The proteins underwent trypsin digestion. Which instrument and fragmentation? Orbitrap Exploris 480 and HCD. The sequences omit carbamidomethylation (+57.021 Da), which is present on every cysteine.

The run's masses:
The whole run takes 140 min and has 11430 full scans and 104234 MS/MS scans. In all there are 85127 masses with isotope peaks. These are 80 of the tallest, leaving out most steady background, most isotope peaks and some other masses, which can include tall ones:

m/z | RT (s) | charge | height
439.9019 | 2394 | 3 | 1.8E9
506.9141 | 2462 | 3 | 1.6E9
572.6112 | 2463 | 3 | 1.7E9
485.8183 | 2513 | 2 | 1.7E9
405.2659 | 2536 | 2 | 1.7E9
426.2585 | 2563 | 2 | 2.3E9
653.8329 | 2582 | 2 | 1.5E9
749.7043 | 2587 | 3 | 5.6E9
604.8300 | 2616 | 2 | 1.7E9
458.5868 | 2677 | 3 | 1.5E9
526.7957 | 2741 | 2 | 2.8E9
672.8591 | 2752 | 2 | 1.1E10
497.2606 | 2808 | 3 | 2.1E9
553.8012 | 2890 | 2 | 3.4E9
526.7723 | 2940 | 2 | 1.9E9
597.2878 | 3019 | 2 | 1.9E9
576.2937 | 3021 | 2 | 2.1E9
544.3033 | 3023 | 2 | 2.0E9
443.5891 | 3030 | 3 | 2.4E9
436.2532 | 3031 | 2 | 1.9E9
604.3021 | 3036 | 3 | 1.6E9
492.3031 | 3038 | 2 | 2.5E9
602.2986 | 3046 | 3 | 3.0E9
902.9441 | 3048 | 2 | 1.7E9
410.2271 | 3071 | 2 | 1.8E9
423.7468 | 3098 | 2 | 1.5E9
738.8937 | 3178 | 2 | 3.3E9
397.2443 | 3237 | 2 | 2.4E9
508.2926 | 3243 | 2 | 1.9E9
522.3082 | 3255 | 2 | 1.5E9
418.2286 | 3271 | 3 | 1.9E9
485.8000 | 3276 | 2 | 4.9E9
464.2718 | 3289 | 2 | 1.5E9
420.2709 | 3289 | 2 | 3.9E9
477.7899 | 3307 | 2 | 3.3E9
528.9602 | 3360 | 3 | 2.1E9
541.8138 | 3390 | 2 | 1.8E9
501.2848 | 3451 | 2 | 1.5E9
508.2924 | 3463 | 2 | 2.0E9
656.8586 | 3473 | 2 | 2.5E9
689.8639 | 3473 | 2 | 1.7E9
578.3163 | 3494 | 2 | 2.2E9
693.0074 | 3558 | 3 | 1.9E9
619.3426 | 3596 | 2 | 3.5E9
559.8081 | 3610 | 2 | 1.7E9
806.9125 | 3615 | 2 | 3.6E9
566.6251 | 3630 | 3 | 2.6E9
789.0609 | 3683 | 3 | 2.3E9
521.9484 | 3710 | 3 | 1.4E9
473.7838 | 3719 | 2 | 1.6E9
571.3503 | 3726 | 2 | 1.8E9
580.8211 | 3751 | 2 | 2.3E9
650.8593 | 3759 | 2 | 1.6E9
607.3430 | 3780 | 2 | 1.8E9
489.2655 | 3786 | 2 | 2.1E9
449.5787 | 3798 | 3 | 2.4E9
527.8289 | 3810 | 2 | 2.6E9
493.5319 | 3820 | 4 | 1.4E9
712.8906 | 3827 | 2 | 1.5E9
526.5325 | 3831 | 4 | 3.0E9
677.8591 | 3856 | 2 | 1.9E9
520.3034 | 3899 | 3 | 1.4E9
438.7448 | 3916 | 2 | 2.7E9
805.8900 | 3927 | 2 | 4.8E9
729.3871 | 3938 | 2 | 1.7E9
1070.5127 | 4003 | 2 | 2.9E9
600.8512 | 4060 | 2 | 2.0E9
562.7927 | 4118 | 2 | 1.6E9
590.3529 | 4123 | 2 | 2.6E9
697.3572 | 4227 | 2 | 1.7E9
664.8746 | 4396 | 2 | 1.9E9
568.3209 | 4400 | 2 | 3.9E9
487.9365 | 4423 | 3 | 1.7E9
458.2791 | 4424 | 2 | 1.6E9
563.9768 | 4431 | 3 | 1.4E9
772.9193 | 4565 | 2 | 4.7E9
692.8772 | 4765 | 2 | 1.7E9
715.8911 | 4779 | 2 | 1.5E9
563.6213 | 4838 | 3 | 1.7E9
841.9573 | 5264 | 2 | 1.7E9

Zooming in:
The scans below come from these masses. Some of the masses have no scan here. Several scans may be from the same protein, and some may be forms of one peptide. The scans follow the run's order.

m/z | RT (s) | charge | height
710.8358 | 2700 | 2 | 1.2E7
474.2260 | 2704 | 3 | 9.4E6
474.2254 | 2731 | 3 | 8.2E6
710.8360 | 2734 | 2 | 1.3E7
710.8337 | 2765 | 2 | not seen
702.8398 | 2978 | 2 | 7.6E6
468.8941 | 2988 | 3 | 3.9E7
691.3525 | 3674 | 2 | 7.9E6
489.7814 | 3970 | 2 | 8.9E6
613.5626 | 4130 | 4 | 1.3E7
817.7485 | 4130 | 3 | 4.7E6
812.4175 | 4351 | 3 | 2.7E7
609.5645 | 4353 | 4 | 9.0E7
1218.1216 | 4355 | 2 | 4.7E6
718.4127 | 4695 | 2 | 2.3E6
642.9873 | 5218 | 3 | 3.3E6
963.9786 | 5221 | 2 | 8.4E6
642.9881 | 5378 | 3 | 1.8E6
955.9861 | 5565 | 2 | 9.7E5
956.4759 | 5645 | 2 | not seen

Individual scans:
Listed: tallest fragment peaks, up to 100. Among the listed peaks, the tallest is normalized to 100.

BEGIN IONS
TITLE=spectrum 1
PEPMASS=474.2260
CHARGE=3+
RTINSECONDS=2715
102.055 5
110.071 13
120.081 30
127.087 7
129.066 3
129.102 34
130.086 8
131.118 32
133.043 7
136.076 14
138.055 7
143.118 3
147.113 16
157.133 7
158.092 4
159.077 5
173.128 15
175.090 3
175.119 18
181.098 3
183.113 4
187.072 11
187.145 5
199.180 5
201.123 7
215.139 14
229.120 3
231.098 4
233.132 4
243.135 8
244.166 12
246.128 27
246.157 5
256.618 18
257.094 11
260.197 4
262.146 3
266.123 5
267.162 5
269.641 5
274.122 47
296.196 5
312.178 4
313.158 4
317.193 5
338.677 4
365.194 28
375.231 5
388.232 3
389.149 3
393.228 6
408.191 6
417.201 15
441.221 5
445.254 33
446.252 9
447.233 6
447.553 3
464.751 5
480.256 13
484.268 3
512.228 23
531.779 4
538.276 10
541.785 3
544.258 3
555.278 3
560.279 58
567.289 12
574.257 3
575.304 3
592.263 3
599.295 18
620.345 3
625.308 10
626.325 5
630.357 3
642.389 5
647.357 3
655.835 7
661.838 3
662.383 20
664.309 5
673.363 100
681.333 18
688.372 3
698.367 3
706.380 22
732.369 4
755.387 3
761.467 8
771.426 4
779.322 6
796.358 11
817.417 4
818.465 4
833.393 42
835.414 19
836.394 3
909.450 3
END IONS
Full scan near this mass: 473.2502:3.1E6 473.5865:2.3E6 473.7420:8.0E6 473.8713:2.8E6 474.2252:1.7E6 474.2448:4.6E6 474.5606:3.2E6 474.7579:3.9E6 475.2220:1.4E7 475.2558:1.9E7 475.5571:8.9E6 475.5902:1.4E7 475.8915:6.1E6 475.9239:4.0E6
Marked peaks: imm H at 110.071; imm F at 120.081; y1-NH3 at 158.092; y1 at 175.119; b5^2 at 256.618; b3 at 266.123; b6^2 at 313.158; b4 at 365.194; y3 at 393.228; y4 at 480.256; b5 at 512.228; y5 at 567.289; b6 at 625.308; y6-NH3 at 664.309; y6 at 681.333; y7-NH3 at 779.322; y7 at 796.358; y8 at 909.450
ID: HGAVM[Oxidation]IDNSSAFR
Confidence: 0.99
Other contenders: nothing close

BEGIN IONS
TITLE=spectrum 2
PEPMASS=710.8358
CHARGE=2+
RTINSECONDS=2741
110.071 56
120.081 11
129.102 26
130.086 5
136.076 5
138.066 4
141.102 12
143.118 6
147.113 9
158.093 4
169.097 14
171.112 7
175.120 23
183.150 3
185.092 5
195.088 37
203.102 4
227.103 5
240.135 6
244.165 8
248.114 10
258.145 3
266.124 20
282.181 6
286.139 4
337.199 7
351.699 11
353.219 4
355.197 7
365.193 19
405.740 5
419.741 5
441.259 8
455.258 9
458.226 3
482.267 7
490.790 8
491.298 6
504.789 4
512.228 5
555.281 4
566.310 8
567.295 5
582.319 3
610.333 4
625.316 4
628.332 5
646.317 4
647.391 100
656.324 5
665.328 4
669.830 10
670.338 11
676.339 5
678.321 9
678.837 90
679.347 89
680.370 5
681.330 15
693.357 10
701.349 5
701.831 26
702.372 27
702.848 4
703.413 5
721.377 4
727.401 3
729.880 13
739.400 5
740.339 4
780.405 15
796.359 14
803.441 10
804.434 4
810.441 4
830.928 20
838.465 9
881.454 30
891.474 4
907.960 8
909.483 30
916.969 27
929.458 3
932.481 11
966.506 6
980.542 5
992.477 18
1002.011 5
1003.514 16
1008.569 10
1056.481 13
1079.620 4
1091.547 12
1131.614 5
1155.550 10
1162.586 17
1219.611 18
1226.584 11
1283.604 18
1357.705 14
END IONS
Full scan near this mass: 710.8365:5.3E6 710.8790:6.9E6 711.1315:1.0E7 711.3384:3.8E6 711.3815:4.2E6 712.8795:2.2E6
Same neutral mass as scan 1, in a different charge state and at about the same time. Shared peaks include scan 1's b3, b4, b5, b6, y1, y5, y6 and y7.
Marked peaks: imm H at 110.071; imm F at 120.081; y1-NH3 at 158.093; y1 at 175.120; b2 at 195.088; b3-H2O at 248.114; b3 at 266.124; a4 at 337.199; b4 at 365.193; b5 at 512.228; y5 at 567.295; b6 at 625.316; b7-CH4SO at 676.339; prec-CH4SO^2 at 678.837; y6 at 681.330; prec-H2O^2 at 701.831; b7 at 740.339; y7 at 796.359; y9-CH4SO at 992.477; y9 at 1056.481; y10-CH4SO at 1091.547; y10 at 1155.550; y11-CH4SO at 1162.586; y12-CH4SO at 1219.611; y11 at 1226.584; y12 at 1283.604
ID: HGAVM[Oxidation]IDNSSAFR
Confidence: 0.99
Other contenders: nothing close

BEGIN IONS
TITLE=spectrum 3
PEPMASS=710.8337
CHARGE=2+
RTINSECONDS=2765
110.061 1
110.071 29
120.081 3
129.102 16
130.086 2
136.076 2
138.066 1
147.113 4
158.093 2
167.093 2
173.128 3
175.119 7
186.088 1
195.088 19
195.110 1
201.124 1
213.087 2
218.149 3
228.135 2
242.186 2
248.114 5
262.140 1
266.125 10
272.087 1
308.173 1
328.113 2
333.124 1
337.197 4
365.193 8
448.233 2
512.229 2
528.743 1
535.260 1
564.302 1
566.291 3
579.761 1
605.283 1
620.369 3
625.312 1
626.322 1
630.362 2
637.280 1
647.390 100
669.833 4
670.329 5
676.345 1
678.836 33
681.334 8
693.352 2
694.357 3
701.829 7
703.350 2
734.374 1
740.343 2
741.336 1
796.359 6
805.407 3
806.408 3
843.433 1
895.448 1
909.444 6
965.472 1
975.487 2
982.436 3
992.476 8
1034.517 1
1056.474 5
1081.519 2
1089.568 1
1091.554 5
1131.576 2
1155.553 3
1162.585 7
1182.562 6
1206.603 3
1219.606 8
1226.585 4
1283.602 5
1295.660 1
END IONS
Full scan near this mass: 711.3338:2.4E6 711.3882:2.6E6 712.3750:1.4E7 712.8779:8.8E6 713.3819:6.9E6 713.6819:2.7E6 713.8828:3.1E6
Same neutral mass as scan 1, at another charge. The peaks in common include that scan's b3, b4, b5, b6, y1, y6, y7 and y8.
Marked peaks: imm H at 110.071; imm F at 120.081; y1-NH3 at 158.093; a2 at 167.093; y1 at 175.119; b2 at 195.088; int(GAV) at 228.135; b3-H2O at 248.114; b3 at 266.125; a4 at 337.197; b4 at 365.193; b5-CH4SO at 448.233; b5 at 512.229; y9^2 at 528.743; y11-NH3^2 at 605.283; b6 at 625.312; b7-CH4SO at 676.345; prec-CH4SO^2 at 678.836; y6 at 681.334; prec-H2O^2 at 701.829; b7 at 740.343; y7 at 796.359; y8 at 909.444; y9-CH4SO at 992.476; y9 at 1056.474; y10-CH4SO at 1091.554; y10 at 1155.553; y11-CH4SO at 1162.585; b12-CH4SO at 1182.562; y12-CH4SO at 1219.606; y11 at 1226.585; y12 at 1283.602
ID: HGAVM[Oxidation]IDNSSAFR
Confidence: 0.99
Other contenders: nothing close

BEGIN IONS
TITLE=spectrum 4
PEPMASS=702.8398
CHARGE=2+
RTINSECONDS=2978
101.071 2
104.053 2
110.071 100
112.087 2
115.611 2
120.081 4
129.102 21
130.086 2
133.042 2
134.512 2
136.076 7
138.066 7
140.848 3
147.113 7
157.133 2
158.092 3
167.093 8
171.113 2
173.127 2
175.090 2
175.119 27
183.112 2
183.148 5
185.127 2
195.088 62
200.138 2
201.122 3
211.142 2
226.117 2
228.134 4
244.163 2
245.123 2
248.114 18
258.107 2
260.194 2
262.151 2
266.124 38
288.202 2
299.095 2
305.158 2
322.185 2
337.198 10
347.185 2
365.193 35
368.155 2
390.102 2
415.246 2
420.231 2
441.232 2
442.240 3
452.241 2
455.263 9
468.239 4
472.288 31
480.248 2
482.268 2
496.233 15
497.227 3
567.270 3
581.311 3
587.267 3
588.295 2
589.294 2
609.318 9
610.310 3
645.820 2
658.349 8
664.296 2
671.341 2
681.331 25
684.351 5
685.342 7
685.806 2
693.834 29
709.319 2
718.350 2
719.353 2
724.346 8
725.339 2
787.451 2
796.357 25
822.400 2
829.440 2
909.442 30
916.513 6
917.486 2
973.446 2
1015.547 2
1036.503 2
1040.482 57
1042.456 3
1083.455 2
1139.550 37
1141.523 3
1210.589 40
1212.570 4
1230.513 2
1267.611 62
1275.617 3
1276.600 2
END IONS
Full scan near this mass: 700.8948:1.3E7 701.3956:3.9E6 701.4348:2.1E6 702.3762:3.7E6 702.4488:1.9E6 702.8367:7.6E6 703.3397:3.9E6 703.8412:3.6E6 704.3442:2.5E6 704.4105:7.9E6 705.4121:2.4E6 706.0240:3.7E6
Against scan 3, the neutral mass is about 15.99 Da lighter. The peaks in common include scan 3's b2, b3, b4, y1, y6, y7 and y8. Shifted by that mass: scan 3's b5 to 496.233, b6 to 609.318, b7 to 724.346, y9 to 1040.482, y10 to 1139.550.
Marked peaks: imm M at 104.053; imm H at 110.071; imm R-NH3 at 112.087; imm F at 120.081; y1-NH3 at 158.092; a2 at 167.093; int(AV) at 171.113; y1 at 175.119; b2 at 195.088; int(GAV) at 228.134; b3-H2O at 248.114; b3 at 266.124; y2 at 322.185; a4 at 337.198; b4-H2O at 347.185; b4 at 365.193; a5 at 468.239; b5 at 496.233; b6 at 609.318; y6 at 681.331; prec-H2O^2 at 693.834; b7 at 724.346; y7 at 796.357; y8 at 909.442; y9 at 1040.482; y10 at 1139.550; y11 at 1210.589; y12 at 1267.611
ID: HGAVMIDNSSAFR
Confidence: 0.99
Other contenders: nothing close

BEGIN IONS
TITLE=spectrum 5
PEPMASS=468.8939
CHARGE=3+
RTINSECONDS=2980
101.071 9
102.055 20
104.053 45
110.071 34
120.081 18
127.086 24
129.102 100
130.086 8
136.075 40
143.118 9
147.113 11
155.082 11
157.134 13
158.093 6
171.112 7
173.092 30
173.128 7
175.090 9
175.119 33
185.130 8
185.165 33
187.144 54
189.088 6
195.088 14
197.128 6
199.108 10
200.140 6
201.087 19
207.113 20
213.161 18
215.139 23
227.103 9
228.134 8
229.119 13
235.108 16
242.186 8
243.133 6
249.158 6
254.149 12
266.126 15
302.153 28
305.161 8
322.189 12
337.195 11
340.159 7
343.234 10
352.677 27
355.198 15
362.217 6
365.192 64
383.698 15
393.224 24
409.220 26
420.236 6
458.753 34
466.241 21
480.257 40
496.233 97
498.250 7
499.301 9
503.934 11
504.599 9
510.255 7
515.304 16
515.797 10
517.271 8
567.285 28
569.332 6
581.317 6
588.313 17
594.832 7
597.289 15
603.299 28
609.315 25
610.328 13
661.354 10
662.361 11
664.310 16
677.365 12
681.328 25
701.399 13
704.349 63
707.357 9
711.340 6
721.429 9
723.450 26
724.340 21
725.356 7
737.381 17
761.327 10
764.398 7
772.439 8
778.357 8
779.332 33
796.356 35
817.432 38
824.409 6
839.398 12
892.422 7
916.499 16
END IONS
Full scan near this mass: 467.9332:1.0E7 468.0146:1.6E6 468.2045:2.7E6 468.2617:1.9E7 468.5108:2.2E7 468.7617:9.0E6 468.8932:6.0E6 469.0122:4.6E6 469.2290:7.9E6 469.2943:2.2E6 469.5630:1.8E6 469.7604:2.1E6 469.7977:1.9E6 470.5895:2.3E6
Same neutral mass as scan 4, at another charge and at about the same time. The peaks in common include that scan's b4, b5, b6, b7, y1, y2, y6 and y7.
Marked peaks: imm M at 104.053; imm H at 110.071; imm F at 120.081; y1-NH3 at 158.093; y1 at 175.119; b2 at 195.088; int(GAV) at 228.134; b3 at 266.126; int(AVM) at 302.153; b6^2 at 305.161; y2 at 322.189; a4 at 337.195; b4 at 365.192; y3 at 393.224; y4 at 480.257; b5 at 496.233; y5 at 567.285; a6 at 581.317; y11-NH3^2 at 597.289; b6 at 609.315; y6-NH3 at 664.310; y6 at 681.328; b7 at 724.340; y7-H2O at 778.357; y7-NH3 at 779.332; y7 at 796.356; y8-NH3 at 892.422
ID: HGAVMIDNSSAFR
Confidence: 0.99
Other contenders: nothing close
Probable second peptide in the scan: LKTPENGTIVITHYQR, charge 4, m/z 468.26; its peaks: b2 at 242.186; b3 at 343.234; y3 at 466.241; b5 at 569.332; y4 at 603.299; y5 at 704.349; y6 at 817.432; y7 at 916.499

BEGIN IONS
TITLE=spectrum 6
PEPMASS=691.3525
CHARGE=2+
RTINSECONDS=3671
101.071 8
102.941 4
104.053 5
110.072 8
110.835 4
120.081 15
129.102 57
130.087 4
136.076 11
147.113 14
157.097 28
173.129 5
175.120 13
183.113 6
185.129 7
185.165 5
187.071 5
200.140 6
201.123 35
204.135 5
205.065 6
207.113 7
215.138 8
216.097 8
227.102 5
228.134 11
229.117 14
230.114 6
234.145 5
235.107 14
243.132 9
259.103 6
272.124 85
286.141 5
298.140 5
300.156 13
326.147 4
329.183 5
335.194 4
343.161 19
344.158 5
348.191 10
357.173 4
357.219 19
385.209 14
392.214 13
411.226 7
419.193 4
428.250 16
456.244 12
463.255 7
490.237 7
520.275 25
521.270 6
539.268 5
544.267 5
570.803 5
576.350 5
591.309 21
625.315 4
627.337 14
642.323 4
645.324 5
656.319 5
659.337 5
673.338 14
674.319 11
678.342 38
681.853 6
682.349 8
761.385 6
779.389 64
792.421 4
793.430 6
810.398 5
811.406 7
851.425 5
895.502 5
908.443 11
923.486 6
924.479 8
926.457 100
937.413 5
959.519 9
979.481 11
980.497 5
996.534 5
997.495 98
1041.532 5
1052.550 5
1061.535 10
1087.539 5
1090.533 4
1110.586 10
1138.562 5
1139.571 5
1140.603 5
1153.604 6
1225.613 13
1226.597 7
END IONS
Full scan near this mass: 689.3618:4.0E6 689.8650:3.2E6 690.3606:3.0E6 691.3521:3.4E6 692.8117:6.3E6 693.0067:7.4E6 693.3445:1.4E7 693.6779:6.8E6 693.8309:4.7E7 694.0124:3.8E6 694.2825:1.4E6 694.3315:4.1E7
Marked peaks: imm F at 120.081; a2 at 129.102; y1-NH3 at 130.087; y1 at 147.113; b2 at 157.097; int(IA) at 185.129; int(DI-CO) at 201.123; int(SAG) at 216.097; int(DI) at 229.117; int(AGT) at 230.114; y2 at 234.145; b3 at 272.124; int(DIA) at 300.156; y3 at 335.194; b4 at 385.209; y4 at 392.214; a5 at 428.250; b5 at 456.244; y5 at 463.255; y6 at 520.275; y7 at 591.309; y8 at 678.342; prec-H2O^2 at 682.349; y9-H2O at 761.385; y9 at 779.389; y10-H2O at 908.443; y10 at 926.457; y11-H2O at 979.481; y11 at 997.495; y12 at 1110.586; y13 at 1225.613
ID: GVDIAFTSAGAGTSK
Confidence: 0.99
Other contenders: nothing close

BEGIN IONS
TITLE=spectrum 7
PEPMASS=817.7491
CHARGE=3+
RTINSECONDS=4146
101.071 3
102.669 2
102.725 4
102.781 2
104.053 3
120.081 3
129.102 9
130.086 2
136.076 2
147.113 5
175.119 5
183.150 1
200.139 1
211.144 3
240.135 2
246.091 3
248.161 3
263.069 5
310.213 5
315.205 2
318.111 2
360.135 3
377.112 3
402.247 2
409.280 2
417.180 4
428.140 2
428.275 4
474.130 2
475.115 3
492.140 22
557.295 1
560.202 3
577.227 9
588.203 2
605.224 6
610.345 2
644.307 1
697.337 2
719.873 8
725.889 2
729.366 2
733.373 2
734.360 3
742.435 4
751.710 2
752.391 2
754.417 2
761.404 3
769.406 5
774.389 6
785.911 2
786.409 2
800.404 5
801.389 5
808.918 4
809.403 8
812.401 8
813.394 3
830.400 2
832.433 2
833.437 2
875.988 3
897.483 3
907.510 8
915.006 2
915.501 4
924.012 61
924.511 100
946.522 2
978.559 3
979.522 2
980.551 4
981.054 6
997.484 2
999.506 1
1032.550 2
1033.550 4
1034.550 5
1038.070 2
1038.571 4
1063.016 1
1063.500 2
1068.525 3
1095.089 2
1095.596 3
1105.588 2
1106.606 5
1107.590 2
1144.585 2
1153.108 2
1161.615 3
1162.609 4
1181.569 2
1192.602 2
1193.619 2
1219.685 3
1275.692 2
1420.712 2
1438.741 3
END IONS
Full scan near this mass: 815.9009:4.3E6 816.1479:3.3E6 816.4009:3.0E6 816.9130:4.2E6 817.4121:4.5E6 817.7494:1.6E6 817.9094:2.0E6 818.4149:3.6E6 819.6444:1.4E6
Marked peaks: imm M at 104.053; y1 at 175.119; b2 at 263.069; int(PLV) at 310.213; b3 at 377.112; int(PLVV) at 409.280; b4-CH4SO at 428.140; y3 at 428.275; b4-H2O at 474.130; b4-NH3 at 475.115; b4 at 492.140; y10^2 at 557.295; a5 at 577.227; b5-NH3 at 588.203; b5 at 605.224; y13^2 at 719.873; y6 at 742.435; y14^2 at 769.406; y17-H2O^2 at 915.006; y17-NH3^2 at 915.501; y17^2 at 924.012; y17^2 13C at 924.511; y18^2 at 980.551; y18^2 13C at 981.054; y19^2 at 1038.070; y19^2 13C at 1038.571; y20^2 at 1095.089; y20^2 13C at 1095.596; y13 at 1438.741
ID: M[Oxidation]DNDIPLVVPEVNAADAKDRPR
Confidence: 0.90
Other contenders: nothing close

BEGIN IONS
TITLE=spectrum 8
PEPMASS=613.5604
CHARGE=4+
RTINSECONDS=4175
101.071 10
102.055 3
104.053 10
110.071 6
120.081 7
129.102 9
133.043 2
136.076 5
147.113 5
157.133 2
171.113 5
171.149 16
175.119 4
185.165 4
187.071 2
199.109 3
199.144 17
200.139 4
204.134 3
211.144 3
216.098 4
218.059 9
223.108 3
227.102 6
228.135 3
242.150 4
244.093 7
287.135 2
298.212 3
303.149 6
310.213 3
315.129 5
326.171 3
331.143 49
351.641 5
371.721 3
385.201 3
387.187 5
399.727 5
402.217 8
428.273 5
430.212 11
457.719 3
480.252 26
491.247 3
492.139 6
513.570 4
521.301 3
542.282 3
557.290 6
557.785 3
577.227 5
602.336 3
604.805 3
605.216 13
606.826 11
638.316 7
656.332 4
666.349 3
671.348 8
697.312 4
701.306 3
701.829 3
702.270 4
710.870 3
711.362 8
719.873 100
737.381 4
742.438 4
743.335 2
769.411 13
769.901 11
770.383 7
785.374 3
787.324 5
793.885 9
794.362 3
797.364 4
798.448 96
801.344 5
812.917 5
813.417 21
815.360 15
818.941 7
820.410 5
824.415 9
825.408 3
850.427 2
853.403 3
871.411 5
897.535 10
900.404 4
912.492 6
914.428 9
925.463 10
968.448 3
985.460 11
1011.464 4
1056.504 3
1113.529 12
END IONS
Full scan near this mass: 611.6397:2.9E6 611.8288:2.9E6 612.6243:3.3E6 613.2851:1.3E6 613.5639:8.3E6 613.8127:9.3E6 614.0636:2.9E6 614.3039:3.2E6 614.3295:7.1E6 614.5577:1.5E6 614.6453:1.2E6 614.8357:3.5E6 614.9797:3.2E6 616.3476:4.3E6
The same neutral mass as scan 7, in a different charge state and at about the same time. The peaks in common include scan 7's b4, y1, y3, y6, y10^2, y13^2 and y14^2.
Marked peaks: imm E at 102.055; imm M at 104.053; y1 at 175.119; int(PLV) at 310.213; int(DIP) at 326.171; y6^2 at 371.721; y3 at 428.273; y13^3 at 480.252; b4 at 492.139; y10^2 at 557.290; y11^2 at 606.826; y12^2 at 671.348; b6 at 702.270; y13-H2O^2 at 710.870; y13-NH3^2 at 711.362; y13^2 at 719.873; y6 at 742.438; y14^2 at 769.411; b7 at 815.360; y15^2 at 818.941; b8-CH4SO at 850.427; b8 at 914.428
ID: M[Oxidation]DNDIPLVVPEVNAADAKDRPR
Confidence: 0.99
Other contenders: nothing close

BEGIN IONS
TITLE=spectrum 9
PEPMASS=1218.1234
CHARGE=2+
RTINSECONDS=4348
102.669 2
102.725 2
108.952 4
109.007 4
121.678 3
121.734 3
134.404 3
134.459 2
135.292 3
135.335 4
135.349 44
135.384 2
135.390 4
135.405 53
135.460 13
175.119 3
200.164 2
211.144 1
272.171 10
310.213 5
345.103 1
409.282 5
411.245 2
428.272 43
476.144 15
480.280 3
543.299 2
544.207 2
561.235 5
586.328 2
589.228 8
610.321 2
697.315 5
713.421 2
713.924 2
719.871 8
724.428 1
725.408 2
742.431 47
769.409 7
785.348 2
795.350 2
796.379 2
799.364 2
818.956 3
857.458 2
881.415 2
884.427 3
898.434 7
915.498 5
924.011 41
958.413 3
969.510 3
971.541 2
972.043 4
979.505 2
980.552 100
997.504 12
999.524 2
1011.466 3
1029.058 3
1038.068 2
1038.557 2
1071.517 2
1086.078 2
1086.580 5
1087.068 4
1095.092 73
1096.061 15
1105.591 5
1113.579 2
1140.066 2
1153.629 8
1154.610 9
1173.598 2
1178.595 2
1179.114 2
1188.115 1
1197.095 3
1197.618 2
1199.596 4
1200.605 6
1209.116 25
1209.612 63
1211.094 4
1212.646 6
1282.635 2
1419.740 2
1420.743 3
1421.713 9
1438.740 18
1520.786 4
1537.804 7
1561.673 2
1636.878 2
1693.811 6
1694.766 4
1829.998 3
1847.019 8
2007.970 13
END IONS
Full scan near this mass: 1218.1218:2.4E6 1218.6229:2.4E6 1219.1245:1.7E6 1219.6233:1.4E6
Relative to scan 8, this peptide measures about 15.98 Da lighter. Recurring here: that scan's y1, y3, y6, y13^2 and y14^2. Moved by the same mass: that scan's b7 to 799.364, b8 to 898.434.
Marked peaks: y1 at 175.119; int(IP) at 211.144; y2 at 272.171; int(PLV) at 310.213; int(DND) at 345.103; int(PLVV) at 409.282; y3-NH3 at 411.245; y3 at 428.272; b4 at 476.144; y4 at 543.299; a5 at 561.235; b5 at 589.228; y13^2 at 719.871; y6-H2O at 724.428; y6-NH3 at 725.408; y6 at 742.431; y14^2 at 769.409; b7 at 799.364; y7 at 857.458; b8-NH3 at 881.415; b8 at 898.434; y17-NH3^2 at 915.498; y17^2 at 924.011; a9 at 969.510; y18-H2O^2 at 971.541; y18-NH3^2 at 972.043; y18^2 at 980.552; b9 at 997.504; y9 at 999.524; y19-H2O^2 at 1029.058; y19^2 at 1038.068; y20-H2O^2 at 1086.078; y20-NH3^2 at 1086.580; y20^2 at 1095.092; y10 at 1113.579; prec-H2O^2 at 1209.116; prec-NH3^2 at 1209.612; y11 at 1212.646; y13-H2O at 1420.743; y13-NH3 at 1421.713; y13 at 1438.740; y14-NH3 at 1520.786; y14 at 1537.804; y15 at 1636.878; b16 at 1693.811; y17-NH3 at 1829.998; y17 at 1847.019; b19 at 2007.970
ID: MDNDIPLVVPEVNAADAKDRPR
Confidence: 0.99
Other contenders: nothing close

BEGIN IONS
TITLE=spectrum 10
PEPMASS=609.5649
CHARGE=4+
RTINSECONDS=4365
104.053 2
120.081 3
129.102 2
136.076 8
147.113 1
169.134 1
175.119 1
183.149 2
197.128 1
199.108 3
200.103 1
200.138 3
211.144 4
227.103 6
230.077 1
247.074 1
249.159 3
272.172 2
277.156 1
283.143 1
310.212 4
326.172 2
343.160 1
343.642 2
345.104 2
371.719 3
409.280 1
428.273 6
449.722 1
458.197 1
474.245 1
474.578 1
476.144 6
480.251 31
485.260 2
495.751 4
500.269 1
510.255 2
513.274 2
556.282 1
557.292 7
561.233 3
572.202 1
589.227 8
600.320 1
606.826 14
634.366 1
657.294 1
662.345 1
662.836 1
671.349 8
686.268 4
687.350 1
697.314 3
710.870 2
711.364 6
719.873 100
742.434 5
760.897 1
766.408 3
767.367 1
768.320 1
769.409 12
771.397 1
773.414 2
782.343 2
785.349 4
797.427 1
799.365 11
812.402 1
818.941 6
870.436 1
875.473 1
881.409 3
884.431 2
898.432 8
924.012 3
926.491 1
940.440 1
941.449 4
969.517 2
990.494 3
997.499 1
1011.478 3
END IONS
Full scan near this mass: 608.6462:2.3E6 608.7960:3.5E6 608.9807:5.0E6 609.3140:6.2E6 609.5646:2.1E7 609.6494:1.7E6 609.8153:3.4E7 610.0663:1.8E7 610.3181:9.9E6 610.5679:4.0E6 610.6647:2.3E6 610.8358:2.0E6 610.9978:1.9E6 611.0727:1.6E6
The same neutral mass as scan 9, in a different charge state and at about the same time. Recurring here: that scan's b9, y1, y2, y3, y6, y13^2, y14^2 and y17^2.
Marked peaks: imm M at 104.053; int(VP-CO) at 169.134; y1 at 175.119; int(IP-CO) at 183.149; int(VP) at 197.128; int(PE-CO) at 199.108; int(AK) at 200.138; int(IP) at 211.144; int(PE) at 227.103; int(DN) at 230.077; b2 at 247.074; y2 at 272.172; int(PLV) at 310.212; int(DIP) at 326.172; int(NDI) at 343.160; int(DND) at 345.104; y6^2 at 371.719; int(PLVV) at 409.280; y3 at 428.273; b4 at 476.144; y13^3 at 480.251; y9^2 at 500.269; y14^3 at 513.274; y10^2 at 557.292; a5 at 561.233; b5-NH3 at 572.202; b5 at 589.227; y11^2 at 606.826; y12-H2O^2 at 662.345; y12-NH3^2 at 662.836; y12^2 at 671.349; y13-H2O^2 at 710.870; y13-NH3^2 at 711.364; y13^2 at 719.873; y6 at 742.434; y14-NH3^2 at 760.897; y14^2 at 769.409; b7-NH3 at 782.343; b7 at 799.365; y15^2 at 818.941; a8 at 870.436; b8-NH3 at 881.409; b8 at 898.432; y17^2 at 924.012; b9 at 997.499
ID: MDNDIPLVVPEVNAADAKDRPR
Confidence: 0.99
Other contenders: nothing close

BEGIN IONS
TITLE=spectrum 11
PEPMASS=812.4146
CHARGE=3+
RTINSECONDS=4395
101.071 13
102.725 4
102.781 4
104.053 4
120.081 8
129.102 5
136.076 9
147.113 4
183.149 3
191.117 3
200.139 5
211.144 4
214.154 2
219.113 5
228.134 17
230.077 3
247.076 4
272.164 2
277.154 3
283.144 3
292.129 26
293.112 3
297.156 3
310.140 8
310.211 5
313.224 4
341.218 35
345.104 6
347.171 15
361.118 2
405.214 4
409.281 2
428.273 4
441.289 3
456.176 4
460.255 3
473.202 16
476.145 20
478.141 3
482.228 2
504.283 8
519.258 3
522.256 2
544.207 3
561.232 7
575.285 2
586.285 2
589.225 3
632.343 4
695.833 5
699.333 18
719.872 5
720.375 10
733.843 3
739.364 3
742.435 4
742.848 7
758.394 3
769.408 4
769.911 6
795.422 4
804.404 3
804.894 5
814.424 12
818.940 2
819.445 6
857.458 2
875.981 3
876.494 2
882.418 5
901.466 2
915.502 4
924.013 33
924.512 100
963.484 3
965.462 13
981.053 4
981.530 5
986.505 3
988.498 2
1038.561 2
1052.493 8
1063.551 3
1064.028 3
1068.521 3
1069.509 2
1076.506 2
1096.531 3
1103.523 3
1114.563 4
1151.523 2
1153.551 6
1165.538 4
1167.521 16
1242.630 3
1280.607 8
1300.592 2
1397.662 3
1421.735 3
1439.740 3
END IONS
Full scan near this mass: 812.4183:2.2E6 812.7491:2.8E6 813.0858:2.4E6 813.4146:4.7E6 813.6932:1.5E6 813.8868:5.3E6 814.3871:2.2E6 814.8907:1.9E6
Same neutral mass as scan 10, in a different charge state and at about the same time. Recurring here: scan 10's b4, b5, y3, y6, y13^2, y14^2, y15^2 and y17^2.
Marked peaks: imm M at 104.053; b2 at 247.076; b3 at 361.118; y3 at 428.273; b4 at 476.145; a5 at 561.232; b5 at 589.225; y13^2 at 719.872; y6 at 742.435; y14^2 at 769.408; y14^2 13C at 769.911; y15^2 at 818.940; y7 at 857.458; y17-NH3^2 at 915.502; y17^2 at 924.013; y9-H2O at 981.530
ID: MDNDIPLVVPEVNAADAKDRPR
Confidence: 0.90
Other contenders: nothing close

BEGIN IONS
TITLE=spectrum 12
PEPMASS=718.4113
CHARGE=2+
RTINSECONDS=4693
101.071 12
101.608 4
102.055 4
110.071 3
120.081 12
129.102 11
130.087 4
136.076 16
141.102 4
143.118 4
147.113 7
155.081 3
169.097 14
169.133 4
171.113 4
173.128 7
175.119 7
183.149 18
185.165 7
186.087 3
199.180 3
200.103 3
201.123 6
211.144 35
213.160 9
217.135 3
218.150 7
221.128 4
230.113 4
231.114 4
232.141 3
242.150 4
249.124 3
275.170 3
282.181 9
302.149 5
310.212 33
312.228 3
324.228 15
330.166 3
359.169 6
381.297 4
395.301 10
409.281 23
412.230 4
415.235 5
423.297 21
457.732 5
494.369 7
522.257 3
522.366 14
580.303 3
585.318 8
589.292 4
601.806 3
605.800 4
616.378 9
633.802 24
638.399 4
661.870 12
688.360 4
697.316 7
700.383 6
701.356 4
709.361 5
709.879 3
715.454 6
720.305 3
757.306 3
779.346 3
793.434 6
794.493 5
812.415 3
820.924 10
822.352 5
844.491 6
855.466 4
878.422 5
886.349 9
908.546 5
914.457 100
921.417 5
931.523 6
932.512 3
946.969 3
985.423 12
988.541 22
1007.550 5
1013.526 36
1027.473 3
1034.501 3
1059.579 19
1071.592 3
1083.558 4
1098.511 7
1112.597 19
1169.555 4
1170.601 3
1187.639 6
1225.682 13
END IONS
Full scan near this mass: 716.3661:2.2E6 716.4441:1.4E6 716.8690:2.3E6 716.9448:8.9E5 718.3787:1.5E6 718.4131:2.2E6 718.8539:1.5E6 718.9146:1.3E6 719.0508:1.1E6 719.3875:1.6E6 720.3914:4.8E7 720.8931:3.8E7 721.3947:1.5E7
Marked peaks: imm E at 102.055; y1-H2O at 129.102; y1-NH3 at 130.087; y1 at 147.113; a2 at 183.149; y2-NH3 at 201.123; b2 at 211.144; y2 at 218.150; int(PLV) at 310.212; int(LVV) at 312.228; b3 at 324.228; a4 at 395.301; int(PLVV) at 409.281; b4 at 423.297; y9^2 at 457.732; a5 at 494.369; b5 at 522.366; y6 at 589.292; y13^2 at 661.870; y7 at 688.360; y9 at 914.457; y10 at 1013.526; y11 at 1112.597; y12 at 1225.682
ID: IPLVVPEVNAADAK
Confidence: 0.99
Other contenders: nothing close

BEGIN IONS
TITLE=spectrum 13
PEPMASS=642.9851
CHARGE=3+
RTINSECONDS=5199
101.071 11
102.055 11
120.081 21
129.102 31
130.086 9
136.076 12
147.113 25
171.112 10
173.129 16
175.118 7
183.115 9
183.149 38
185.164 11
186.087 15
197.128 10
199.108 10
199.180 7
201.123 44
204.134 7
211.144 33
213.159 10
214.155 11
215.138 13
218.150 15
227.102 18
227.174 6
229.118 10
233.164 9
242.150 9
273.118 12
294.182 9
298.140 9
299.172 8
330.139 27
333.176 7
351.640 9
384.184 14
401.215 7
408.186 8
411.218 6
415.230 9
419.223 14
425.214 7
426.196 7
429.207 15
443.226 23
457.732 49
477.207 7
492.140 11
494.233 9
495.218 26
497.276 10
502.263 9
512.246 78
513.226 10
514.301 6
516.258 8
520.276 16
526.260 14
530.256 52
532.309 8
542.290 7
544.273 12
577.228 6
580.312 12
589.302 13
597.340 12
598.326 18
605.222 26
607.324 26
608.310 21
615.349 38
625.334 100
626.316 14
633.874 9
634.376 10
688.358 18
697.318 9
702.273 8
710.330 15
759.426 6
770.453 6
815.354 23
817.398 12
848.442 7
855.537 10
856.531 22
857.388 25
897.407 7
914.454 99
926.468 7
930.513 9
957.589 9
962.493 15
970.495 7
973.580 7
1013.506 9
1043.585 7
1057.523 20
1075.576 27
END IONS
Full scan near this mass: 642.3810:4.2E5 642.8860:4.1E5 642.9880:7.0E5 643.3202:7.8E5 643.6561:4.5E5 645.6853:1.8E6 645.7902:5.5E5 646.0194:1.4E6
Against scan 8, this peptide measures about 524.28 Da lighter. Shared peaks include scan 8's b4, b6 and b7. Shifted by that mass, divided by the ion's charge: that scan's y13^2 to 457.732 (y9^2 here).
Marked peaks: imm E at 102.055; y1-H2O at 129.102; y1-NH3 at 130.086; y1 at 147.113; y2-NH3 at 201.123; y2 at 218.150; y3 at 333.176; y9^2 at 457.732; b4 at 492.140; a5 at 577.228; y6 at 589.302; b5 at 605.222; y7 at 688.358; b6 at 702.273; b7 at 815.354; y8 at 817.398; b8-NH3 at 897.407; y9 at 914.454; b9 at 1013.506
ID: M[Oxidation]DNDIPLVVPEVNAADAK
Confidence: 0.99
Other contenders: nothing close

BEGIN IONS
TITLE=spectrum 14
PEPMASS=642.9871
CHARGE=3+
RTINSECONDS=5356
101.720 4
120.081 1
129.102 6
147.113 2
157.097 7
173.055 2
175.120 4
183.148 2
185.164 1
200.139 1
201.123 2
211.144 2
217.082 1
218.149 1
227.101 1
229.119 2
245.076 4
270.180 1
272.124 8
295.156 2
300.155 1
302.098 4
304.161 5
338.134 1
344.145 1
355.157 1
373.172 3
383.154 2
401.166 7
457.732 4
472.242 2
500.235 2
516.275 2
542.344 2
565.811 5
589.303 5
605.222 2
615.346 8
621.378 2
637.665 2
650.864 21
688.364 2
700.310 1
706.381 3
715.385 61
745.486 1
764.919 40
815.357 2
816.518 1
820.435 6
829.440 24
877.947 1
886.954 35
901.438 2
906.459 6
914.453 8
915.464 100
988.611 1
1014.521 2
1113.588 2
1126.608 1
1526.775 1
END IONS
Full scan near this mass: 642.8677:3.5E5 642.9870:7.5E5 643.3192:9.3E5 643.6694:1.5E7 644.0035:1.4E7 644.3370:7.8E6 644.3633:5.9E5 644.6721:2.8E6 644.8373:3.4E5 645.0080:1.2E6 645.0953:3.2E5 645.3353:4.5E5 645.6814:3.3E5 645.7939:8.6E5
Same precursor as scan 13, but 3 min later. Recurring here: that scan's b5, b7, y1, y2, y6, y7, y9 and y9^2.
Marked peaks: y1-H2O at 129.102; y1 at 147.113; y2-H2O at 200.139; y2-NH3 at 201.123; y2 at 218.149; y6^2 at 295.156; y9^2 at 457.732; y6 at 589.303; b5 at 605.222; y7 at 688.364; b7 at 815.357; y9 at 914.453
ID: M[Oxidation]DNDIPLVVPEVNAADAK
Confidence: 0.90
Other contenders: nothing close

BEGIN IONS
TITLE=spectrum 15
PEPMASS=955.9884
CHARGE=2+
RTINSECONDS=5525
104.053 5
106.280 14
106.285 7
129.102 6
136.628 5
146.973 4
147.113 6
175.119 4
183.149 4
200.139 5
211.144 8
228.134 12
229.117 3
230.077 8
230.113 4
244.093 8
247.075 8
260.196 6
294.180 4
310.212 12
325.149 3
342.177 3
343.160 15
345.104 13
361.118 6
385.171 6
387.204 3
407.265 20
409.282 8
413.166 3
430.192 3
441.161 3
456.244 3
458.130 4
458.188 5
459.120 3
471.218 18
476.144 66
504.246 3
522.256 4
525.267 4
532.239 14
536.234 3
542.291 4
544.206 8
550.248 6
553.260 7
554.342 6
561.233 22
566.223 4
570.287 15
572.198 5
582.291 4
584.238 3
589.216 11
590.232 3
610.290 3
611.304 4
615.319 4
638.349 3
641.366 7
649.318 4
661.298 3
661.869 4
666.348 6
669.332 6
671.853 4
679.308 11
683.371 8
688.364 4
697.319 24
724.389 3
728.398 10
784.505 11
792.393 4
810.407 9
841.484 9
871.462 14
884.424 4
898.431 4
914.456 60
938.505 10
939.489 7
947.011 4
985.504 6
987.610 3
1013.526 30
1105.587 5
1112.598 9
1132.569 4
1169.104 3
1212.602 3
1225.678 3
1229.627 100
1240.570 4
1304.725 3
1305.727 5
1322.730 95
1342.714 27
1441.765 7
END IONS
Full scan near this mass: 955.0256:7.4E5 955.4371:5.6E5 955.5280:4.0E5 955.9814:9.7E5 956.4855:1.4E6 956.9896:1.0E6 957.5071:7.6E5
Relative to scan 13, this peptide measures about 15.97 Da lighter. Shared peaks include that scan's y1, y7 and y9.
Marked peaks: imm M at 104.053; y1-H2O at 129.102; y1 at 147.113; y2-H2O at 200.139; b2 at 247.075; int(PLV) at 310.212; int(NDI) at 343.160; int(DND) at 345.104; b3 at 361.118; int(PLVV) at 409.282; b4-H2O at 458.130; int(DNDI) at 458.188; b4-NH3 at 459.120; b4 at 476.144; b5-NH3 at 572.198; int(PEVNAA) at 582.291; y13^2 at 661.869; y7 at 688.364; b8 at 898.431; y9 at 914.456; y10 at 1013.526; y11 at 1112.598; y12 at 1225.678; y13-H2O at 1304.725; y13 at 1322.730
ID: MDNDIPLVVPEVNAADAK
Confidence: 0.90
Other contenders: nothing close

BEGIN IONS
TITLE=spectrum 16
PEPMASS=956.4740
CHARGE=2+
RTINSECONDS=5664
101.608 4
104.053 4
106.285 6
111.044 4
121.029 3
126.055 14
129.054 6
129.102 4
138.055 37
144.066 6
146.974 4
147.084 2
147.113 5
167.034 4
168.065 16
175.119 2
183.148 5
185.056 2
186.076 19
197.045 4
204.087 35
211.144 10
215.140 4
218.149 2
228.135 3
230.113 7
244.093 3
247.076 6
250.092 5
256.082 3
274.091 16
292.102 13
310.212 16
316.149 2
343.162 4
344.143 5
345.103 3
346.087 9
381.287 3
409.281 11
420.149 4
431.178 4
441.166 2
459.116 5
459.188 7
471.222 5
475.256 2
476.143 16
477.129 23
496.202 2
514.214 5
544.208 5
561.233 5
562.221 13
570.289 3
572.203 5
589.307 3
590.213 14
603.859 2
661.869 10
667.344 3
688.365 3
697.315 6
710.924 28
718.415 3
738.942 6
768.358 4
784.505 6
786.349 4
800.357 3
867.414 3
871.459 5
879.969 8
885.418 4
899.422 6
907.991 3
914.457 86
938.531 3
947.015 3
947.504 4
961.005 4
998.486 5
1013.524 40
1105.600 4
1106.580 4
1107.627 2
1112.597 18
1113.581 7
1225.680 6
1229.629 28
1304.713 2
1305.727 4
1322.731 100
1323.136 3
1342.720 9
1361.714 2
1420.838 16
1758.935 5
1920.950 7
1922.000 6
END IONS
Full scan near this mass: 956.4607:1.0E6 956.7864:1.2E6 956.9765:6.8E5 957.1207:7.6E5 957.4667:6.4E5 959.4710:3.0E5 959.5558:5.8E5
Relative to scan 15, the neutral mass is about 0.97 Da heavier. Shared peaks include that scan's y1, y7, y9, y10, y11, y12, y13 and y13^2. Shifted by that mass: that scan's b8 to 899.422.
Marked peaks: imm M at 104.053; y1-H2O at 129.102; y1 at 147.113; y2 at 218.149; b2 at 247.076; int(PLV) at 310.212; y3-NH3 at 316.149; int(EVN) at 343.162; int(N[Deamidated]DI) at 344.143; int(DN[Deamidated]D) at 346.087; int(PLVV) at 409.281; b4-H2O at 459.116; y5 at 475.256; b4 at 477.129; a5 at 562.221; b5-H2O at 572.203; b5 at 590.213; y13^2 at 661.869; y7 at 688.365; y14^2 at 718.415; b7 at 800.357; b8 at 899.422; y9 at 914.457; b9 at 998.486; y10 at 1013.524; y11 at 1112.597; y12 at 1225.680; y13-H2O at 1304.713; y13-H2O 13C at 1305.727; y13 at 1322.731
ID: MDN[Deamidated]DIPLVVPEVNAADAK
Confidence: 0.98
Other contenders: nothing close

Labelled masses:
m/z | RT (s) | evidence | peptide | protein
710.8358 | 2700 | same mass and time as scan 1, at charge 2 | HGAVM[Oxidation]IDNSSAFR | asd
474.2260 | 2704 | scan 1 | HGAVM[Oxidation]IDNSSAFR | asd
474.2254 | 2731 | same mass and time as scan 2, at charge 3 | HGAVM[Oxidation]IDNSSAFR | asd
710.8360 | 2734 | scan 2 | HGAVM[Oxidation]IDNSSAFR | asd
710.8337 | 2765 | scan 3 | HGAVM[Oxidation]IDNSSAFR | asd
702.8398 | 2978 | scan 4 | HGAVMIDNSSAFR | asd
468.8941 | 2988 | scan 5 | HGAVMIDNSSAFR | asd
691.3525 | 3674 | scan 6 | GVDIAFTSAGAGTSK | asd
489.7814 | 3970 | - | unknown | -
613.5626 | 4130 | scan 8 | M[Oxidation]DNDIPLVVPEVNAADAKDRPR | asd
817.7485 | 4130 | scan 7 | M[Oxidation]DNDIPLVVPEVNAADAKDRPR | asd
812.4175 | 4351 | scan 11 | MDNDIPLVVPEVNAADAKDRPR | asd
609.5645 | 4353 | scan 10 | MDNDIPLVVPEVNAADAKDRPR | asd
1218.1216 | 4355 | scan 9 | MDNDIPLVVPEVNAADAKDRPR | asd
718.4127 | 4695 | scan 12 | IPLVVPEVNAADAK | asd
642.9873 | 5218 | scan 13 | M[Oxidation]DNDIPLVVPEVNAADAK | asd
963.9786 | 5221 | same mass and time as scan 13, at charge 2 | M[Oxidation]DNDIPLVVPEVNAADAK | asd
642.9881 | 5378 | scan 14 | M[Oxidation]DNDIPLVVPEVNAADAK | asd
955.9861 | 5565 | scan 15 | MDNDIPLVVPEVNAADAK | asd
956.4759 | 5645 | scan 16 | MDN[Deamidated]DIPLVVPEVNAADAK | asd

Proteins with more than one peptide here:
- Scans 1, 2, 3, 4, 5, 6, 7, 8, 9, 10, 11, 12, 13, 14, 15 and 16: 5 peptides of Aspartate-semialdehyde dehydrogenase (asd, A0A139KUL1, Bacteroides intestinalis). These scans cover residues 63-77 and 86-120 of its 335 residues.